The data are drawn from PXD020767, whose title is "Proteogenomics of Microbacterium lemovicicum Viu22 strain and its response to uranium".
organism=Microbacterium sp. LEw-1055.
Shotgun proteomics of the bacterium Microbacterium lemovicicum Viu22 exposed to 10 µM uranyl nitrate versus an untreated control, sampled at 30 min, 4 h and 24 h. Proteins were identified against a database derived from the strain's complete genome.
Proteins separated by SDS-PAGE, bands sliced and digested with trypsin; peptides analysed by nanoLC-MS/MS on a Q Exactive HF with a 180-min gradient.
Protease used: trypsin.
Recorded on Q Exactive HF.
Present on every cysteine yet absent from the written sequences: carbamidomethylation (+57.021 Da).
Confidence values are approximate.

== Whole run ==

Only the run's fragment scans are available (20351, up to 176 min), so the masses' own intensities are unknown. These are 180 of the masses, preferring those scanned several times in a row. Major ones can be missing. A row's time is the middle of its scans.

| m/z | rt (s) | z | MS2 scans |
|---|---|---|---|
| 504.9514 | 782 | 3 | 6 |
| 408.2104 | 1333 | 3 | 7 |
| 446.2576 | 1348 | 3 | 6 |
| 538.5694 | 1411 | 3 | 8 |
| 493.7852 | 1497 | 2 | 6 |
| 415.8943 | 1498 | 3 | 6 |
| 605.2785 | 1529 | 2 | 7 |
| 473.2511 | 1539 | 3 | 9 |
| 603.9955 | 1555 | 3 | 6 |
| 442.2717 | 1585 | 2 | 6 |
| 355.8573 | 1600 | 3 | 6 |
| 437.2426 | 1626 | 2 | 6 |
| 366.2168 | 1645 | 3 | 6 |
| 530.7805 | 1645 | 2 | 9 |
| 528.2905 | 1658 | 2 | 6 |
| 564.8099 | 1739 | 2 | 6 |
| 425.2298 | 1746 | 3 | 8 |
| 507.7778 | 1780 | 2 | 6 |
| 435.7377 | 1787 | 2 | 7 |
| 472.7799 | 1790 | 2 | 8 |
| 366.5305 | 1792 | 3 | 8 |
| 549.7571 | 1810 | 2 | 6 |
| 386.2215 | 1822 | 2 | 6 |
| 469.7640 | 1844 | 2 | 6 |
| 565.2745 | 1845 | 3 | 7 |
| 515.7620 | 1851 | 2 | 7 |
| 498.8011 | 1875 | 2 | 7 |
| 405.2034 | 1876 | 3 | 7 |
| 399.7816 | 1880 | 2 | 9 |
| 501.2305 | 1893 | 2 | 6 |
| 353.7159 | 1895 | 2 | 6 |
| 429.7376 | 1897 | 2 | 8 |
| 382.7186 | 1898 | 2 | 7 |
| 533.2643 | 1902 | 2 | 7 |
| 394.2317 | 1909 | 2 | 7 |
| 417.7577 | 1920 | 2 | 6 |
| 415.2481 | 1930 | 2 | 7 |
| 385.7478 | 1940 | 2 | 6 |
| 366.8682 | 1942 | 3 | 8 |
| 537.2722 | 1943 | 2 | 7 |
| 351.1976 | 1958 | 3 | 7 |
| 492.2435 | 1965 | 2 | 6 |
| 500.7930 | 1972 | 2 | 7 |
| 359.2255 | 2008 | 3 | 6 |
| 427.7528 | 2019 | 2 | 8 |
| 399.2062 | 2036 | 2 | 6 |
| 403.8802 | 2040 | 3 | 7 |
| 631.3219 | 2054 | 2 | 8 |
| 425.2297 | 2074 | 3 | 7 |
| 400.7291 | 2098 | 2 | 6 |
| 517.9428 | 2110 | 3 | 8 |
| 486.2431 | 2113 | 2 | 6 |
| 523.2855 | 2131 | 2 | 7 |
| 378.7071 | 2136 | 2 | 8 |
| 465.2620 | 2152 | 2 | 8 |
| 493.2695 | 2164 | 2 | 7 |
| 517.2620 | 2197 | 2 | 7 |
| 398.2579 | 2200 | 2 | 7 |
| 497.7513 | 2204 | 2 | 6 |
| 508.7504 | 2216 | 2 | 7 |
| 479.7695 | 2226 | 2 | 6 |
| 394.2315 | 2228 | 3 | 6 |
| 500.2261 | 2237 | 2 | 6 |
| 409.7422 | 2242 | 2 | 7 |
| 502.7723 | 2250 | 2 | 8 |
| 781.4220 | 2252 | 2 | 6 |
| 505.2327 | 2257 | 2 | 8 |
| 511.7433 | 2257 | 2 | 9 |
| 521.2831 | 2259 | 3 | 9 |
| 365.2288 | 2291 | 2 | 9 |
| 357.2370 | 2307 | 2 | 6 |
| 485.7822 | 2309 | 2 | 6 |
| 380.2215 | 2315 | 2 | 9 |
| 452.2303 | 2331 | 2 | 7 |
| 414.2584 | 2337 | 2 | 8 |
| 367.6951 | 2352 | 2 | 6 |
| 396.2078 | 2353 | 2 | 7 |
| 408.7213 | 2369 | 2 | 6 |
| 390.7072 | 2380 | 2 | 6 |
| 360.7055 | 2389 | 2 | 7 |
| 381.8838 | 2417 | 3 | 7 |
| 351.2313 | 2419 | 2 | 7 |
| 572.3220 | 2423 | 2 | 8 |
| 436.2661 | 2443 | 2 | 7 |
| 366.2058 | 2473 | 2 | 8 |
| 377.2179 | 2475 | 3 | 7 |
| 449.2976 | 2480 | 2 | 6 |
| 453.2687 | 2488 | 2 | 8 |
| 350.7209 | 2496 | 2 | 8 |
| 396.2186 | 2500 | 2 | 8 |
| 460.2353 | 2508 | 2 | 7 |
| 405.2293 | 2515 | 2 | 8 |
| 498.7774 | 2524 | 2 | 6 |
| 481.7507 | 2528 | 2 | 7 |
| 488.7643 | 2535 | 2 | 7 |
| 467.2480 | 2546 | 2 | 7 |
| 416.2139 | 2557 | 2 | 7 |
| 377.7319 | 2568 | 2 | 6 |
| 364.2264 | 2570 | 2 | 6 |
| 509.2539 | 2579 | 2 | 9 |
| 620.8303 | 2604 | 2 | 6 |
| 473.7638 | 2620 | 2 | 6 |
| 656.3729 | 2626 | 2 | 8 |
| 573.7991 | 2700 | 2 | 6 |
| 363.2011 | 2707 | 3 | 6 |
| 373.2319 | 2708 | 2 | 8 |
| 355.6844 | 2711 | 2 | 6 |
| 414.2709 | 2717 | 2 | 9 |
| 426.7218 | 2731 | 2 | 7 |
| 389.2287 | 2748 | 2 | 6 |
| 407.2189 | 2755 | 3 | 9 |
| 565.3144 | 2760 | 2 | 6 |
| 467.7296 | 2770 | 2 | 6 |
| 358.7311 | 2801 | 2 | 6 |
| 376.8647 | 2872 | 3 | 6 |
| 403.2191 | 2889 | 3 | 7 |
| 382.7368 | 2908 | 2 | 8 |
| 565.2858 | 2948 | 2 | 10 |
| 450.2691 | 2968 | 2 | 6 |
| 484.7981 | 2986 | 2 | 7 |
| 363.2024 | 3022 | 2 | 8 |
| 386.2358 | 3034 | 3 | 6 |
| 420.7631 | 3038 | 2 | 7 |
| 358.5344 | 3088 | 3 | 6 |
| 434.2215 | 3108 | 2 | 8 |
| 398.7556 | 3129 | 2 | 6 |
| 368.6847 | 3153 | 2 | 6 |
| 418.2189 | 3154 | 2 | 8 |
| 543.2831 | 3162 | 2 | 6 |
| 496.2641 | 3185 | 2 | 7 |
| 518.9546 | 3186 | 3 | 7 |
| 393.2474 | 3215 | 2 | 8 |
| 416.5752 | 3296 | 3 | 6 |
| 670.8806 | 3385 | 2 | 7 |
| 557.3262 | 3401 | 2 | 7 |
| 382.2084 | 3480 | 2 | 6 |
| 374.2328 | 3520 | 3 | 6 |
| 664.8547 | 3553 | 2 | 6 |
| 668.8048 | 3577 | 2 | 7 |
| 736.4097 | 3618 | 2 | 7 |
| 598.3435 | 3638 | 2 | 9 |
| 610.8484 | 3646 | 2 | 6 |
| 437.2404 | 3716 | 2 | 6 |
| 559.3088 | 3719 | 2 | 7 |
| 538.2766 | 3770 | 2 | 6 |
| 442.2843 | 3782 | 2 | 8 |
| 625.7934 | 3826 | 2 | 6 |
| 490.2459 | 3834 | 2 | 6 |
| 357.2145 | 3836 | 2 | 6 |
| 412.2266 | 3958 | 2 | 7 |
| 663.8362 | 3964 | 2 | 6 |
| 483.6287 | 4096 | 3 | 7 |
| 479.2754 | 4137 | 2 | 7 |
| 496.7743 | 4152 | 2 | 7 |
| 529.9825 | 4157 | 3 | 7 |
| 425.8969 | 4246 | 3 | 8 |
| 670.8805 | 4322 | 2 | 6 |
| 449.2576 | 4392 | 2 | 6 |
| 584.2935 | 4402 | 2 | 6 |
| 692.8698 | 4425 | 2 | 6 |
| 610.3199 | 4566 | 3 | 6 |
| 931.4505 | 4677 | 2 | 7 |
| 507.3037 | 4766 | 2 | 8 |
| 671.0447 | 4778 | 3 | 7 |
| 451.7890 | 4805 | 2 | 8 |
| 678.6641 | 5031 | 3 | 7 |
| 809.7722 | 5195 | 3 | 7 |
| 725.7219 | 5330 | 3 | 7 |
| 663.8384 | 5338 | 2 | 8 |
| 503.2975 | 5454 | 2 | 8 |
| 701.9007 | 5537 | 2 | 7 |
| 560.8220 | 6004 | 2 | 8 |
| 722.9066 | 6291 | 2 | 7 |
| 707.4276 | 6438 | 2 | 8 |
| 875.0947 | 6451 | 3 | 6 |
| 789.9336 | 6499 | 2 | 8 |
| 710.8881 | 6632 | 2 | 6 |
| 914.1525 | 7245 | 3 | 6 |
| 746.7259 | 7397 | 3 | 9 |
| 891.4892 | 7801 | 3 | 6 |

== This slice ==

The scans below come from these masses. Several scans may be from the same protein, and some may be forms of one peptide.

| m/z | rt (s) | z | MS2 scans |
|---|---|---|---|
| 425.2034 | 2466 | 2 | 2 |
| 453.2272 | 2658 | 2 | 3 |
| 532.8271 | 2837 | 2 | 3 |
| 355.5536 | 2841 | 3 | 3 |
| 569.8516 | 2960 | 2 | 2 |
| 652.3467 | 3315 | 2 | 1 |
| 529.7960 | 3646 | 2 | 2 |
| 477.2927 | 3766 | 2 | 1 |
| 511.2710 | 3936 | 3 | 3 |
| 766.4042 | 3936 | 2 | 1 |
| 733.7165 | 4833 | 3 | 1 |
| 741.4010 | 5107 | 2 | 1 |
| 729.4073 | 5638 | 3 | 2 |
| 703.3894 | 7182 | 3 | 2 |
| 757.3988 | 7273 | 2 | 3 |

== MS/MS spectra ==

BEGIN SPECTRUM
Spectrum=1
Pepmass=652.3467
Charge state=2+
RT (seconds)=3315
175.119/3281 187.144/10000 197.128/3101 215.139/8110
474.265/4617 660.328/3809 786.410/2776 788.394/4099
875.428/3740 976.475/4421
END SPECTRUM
Peak identities: 175.119 is y1+, 187.144 is a2+, 197.128 is b2-H2O+, 215.139 is b2+, 474.265 is y4+, 660.328 is y6+, 788.394 is y8+, 875.428 is y9+, 976.475 is y10+
Peptide call: LTITSGAADAVER
Chance of being right: 0.99

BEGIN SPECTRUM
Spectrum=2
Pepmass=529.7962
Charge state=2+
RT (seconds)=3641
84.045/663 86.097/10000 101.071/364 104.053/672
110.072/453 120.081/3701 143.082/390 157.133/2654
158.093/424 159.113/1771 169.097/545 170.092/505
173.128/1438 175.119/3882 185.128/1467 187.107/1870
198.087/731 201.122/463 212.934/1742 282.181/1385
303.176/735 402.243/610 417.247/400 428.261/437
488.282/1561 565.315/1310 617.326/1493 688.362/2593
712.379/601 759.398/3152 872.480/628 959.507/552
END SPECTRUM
Peak identities: 84.045 is imm(E-H2O), 86.097 is imm(L/I), 143.082 is AA internal, 157.133 is LA-CO internal, 158.093 is y1-NH3+, 159.113 is a2+, 169.097 is b2-H2O+, 173.128 is SL-CO internal, 175.119 is y1+, 185.128 is LA internal, 187.107 is b2+, 201.122 is SL internal, 282.181 is b3-H2O+, 417.247 is y3+, 488.282 is y4+, 617.326 is y5+, 688.362 is y6+, 759.398 is y7+, 872.480 is y8+, 959.507 is y9+
Peptide call: VSLAAEALER
Chance of being right: 0.99

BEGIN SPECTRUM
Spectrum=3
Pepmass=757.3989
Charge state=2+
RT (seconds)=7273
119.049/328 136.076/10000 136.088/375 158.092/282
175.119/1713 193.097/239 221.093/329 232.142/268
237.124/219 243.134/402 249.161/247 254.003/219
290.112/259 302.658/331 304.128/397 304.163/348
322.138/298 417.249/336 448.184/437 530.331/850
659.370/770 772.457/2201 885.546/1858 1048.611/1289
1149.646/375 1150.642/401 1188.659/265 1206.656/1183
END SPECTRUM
Peak identities: 136.076 is imm(Y), 158.092 is y1-NH3+, 175.119 is y1+, 193.097 is GY-CO internal, 221.093 is GY internal, 243.134 is LE internal, 290.112 is b3-H2O+, 304.128 is YGT-H2O internal, 304.163 is y2+, 322.138 is YGT internal, 417.249 is y3+, 448.184 is b5-H2O+, 530.331 is y4+, 659.370 is y5+, 772.457 is y6+, 885.546 is y7+, 1048.611 is y8+, 1149.646 is y9+, 1150.642 is y9+ M+1, 1188.659 is y10-H2O+, 1206.656 is y10+
Peptide call: SGYGTYLLEILER
Chance of being right: 0.99

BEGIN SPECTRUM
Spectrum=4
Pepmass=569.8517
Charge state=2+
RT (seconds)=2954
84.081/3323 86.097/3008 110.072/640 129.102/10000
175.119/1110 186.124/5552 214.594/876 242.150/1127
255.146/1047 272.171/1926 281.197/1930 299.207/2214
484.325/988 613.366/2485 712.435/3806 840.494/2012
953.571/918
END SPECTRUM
Peak identities: 84.081 is imm(K-NH3), 86.097 is imm(L/I), 175.119 is y1+, 186.124 is b2+, 242.150 is LQ internal, 255.146 is y2-NH3+, 272.171 is y2+, 281.197 is b3-H2O+, 299.207 is b3+, 484.325 is y4+, 613.366 is y5+, 712.435 is y6+, 840.494 is y7+, 953.571 is y8+
Peptide call: GKLQVEVLPR
Chance of being right: 0.99

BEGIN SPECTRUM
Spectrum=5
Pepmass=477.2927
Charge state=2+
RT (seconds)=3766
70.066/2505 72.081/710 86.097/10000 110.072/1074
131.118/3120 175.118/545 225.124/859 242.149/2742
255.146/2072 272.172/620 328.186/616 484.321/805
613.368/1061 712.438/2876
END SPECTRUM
Against scan 4, the neutral mass is about 185.12 Da lighter. The peaks in common include that scan's y1+, y2+, y4+, y5+ and y6+.
Peak identities: 70.066 is imm(P), 72.081 is imm(V), 86.097 is imm(L/I), 175.118 is y1+, 225.124 is b2-NH3+, 242.149 is b2+, 255.146 is y2-NH3+, 272.172 is y2+, 328.186 is VEV internal, 484.321 is y4+, 613.368 is y5+, 712.438 is y6+
Peptide call: LQVEVLPR
Chance of being right: 0.99

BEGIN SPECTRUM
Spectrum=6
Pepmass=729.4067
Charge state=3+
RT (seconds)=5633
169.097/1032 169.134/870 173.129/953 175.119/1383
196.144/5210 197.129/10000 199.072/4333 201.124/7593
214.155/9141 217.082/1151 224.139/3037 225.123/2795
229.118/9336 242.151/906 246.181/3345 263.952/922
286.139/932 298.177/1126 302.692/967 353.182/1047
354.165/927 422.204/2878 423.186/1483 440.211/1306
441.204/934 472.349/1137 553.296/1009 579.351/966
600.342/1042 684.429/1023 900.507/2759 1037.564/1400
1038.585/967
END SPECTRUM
Peak identities: 214.155 is a2+, 224.139 is b2-H2O+, 225.123 is b2-NH3+, 242.151 is b2+, 246.181 is y2+, 298.177 is SIP internal, 353.182 is b3-H2O+, 354.165 is b3-NH3+, 440.211 is b4-H2O+, 472.349 is y4+, 553.296 is b5-H2O+, 579.351 is PAPSLL internal, 684.429 is y6+, 900.507 is y8+, 1037.564 is y9+
Peptide call: QIESIPAPSLLHSEPDLLVK
Chance of being right: 0.90

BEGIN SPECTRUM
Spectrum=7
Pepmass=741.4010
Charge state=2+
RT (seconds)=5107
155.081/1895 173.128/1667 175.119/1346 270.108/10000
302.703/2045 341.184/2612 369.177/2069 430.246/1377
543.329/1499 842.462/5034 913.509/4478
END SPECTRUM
Peak identities: 155.081 is PG internal, 173.128 is a2+, 175.119 is y1+, 270.108 is PGD internal, 369.177 is PGDV internal, 430.246 is y4+, 543.329 is y5+, 842.462 is y8+, 913.509 is y9+
Peptide call: SLPGDVAGIELPASR
Chance of being right: 0.90

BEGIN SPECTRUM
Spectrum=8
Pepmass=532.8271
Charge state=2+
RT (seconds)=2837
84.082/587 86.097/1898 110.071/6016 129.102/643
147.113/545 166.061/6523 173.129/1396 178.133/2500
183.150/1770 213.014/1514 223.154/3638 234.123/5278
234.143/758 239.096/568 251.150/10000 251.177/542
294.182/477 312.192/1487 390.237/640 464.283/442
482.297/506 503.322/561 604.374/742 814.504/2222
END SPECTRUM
Peak identities: 84.082 is imm(K-NH3), 86.097 is imm(L/I), 110.071 is imm(H), 129.102 is y1-H2O+, 147.113 is y1+, 223.154 is a2+, 234.143 is y2+, 251.150 is b2+, 294.182 is PIT-H2O internal, 312.192 is PIT internal, 390.237 is y4+, 482.297 is PITLG internal, 503.322 is y5+, 604.374 is y6+, 814.504 is y8+
Peptide call: LHPITLGVSK
Chance of being right: 0.99

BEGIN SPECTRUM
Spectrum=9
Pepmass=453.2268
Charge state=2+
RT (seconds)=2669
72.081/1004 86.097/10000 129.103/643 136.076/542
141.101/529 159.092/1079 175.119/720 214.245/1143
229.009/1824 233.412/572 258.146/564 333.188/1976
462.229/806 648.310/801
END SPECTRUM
Peak identities: 86.097 is imm(L/I), 159.092 is imm(W), 175.119 is y1+, 258.146 is b3+, 333.188 is y3+, 462.229 is y4+, 648.310 is y5+
Peptide call: SGIWEGTR
Chance of being right: 0.99

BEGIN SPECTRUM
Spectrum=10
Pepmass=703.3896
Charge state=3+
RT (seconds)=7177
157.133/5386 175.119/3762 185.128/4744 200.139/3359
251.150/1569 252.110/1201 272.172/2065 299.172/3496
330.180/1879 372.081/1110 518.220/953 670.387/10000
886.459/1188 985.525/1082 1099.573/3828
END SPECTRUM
Peak identities: 157.133 is a2+, 175.119 is y1+, 185.128 is b2+, 251.150 is LH internal, 252.110 is HN internal, 299.172 is b3+, 670.387 is y6+, 886.459 is y8+, 985.525 is y9+, 1099.573 is y10+
Peptide call: LANLFSLLHNVTDPAEVVR
Chance of being right: 0.90

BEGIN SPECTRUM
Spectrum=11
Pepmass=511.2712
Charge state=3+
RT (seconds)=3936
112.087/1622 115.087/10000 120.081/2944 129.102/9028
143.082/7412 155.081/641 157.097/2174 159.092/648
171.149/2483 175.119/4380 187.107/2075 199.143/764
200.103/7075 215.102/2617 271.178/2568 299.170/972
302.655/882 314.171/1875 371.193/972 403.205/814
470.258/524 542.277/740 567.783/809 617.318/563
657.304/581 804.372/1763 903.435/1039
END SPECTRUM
Peak identities: 112.087 is imm(R-NH3), 115.087 is a2+, 120.081 is imm(F), 129.102 is GV-CO internal, 143.082 is b2+, 157.097 is GV internal, 171.149 is VV-CO internal, 175.119 is y1+, 187.107 is VD-CO internal, 199.143 is VV internal, 200.103 is b3+, 215.102 is VD internal, 271.178 is a4+, 299.170 is b4+, 314.171 is VVD internal, 371.193 is GVVD internal, 403.205 is y4+, 542.277 is y5-NH3+, 567.783 is y10++, 617.318 is y11++, 657.304 is y6-NH3+, 804.372 is y7-NH3+, 903.435 is y8-NH3+
Peptide call: AAGVVDVVFDRGGNR
Chance of being right: 0.90

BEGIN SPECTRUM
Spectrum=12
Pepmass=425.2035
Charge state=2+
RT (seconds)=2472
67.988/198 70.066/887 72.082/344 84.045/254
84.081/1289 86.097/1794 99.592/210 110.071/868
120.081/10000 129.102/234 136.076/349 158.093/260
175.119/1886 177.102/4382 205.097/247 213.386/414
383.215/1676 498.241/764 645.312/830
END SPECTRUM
Peak identities: 110.071 is imm(H), 120.081 is imm(F), 158.093 is y1-NH3+, 175.119 is y1+, 177.102 is a2+, 205.097 is b2+, 383.215 is y3+, 498.241 is y4+, 645.312 is y5+
Peptide call: GFFDAHR
Chance of being right: 0.99

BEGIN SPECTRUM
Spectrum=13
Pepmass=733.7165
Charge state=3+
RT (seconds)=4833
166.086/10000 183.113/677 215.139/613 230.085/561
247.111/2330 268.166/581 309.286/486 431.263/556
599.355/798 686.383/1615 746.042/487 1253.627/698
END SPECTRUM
Peak identities: 183.113 is b2-CH4SO+, 247.111 is b2+, 431.263 is y4+, 599.355 is y6+, 686.383 is y7+
Peptide call: VM[Oxidation]ATLLDSVTTDHISPAGNIK
Chance of being right: 0.90

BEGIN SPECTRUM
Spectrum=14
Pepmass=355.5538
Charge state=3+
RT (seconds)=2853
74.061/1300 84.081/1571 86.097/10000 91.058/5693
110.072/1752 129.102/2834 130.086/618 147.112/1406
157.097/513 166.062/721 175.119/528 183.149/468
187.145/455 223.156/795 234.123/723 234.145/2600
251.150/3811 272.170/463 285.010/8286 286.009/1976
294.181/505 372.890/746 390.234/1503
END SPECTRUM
Same neutral mass as scan 8, in a different charge state and at about the same time. Recurring here: scan 8's b2+, y1+, y2+ and y4+.
Peak identities: 74.061 is y1++, 84.081 is imm(K-NH3), 86.097 is imm(L/I), 110.072 is imm(H), 129.102 is y1-H2O+, 130.086 is y1-NH3+, 147.112 is y1+, 157.097 is GV internal, 223.156 is a2+, 234.145 is y2+, 251.150 is b2+, 272.170 is y8+++, 390.234 is y4+
Peptide call: LHPITLGVSK
Chance of being right: 0.90

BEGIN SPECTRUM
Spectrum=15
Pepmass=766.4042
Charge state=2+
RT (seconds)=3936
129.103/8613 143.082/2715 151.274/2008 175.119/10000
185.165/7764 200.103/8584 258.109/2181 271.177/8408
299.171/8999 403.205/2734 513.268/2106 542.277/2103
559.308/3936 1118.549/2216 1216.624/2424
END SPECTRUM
Same neutral mass as scan 11, at another charge and at about the same time. Recurring here: that scan's b2+, b3+, b4+, y1+ and y4+.
Peak identities: 143.082 is b2+, 175.119 is y1+, 200.103 is b3+, 271.177 is a4+, 299.171 is b4+, 403.205 is y4+, 513.268 is b6+, 542.277 is y5-NH3+, 559.308 is y5+
Peptide call: AAGVVDVVFDRGGNR
Chance of being right: 0.99

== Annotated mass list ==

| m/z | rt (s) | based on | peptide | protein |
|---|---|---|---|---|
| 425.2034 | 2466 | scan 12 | GFFDAHR | - |
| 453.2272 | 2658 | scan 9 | SGIWEGTR | - |
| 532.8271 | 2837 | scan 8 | LHPITLGVSK | rfbA |
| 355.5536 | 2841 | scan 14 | LHPITLGVSK | rfbA |
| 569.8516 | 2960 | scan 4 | GKLQVEVLPR | rfbA |
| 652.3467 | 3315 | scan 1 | LTITSGAADAVER | - |
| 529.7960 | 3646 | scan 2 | VSLAAEALER | - |
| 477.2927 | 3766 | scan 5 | LQVEVLPR | rfbA |
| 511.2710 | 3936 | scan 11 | AAGVVDVVFDRGGNR | - |
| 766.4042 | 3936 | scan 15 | AAGVVDVVFDRGGNR | - |
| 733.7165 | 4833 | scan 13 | VM[Oxidation]ATLLDSVTTDHISPAGNIK | - |
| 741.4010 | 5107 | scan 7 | SLPGDVAGIELPASR | - |
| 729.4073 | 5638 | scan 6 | QIESIPAPSLLHSEPDLLVK | - |
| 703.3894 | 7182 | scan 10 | LANLFSLLHNVTDPAEVVR | - |
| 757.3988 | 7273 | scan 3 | SGYGTYLLEILER | rfbA |

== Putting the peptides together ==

- Scans 3, 4, 5, 8 and 14: 4 peptides of Glucose-1-phosphate thymidylyltransferase (rfbA, A0A2T7WXP7, Microbacterium testaceum). These scans cover residues 14-23, 207-216 and 275-287 of its 290 residues.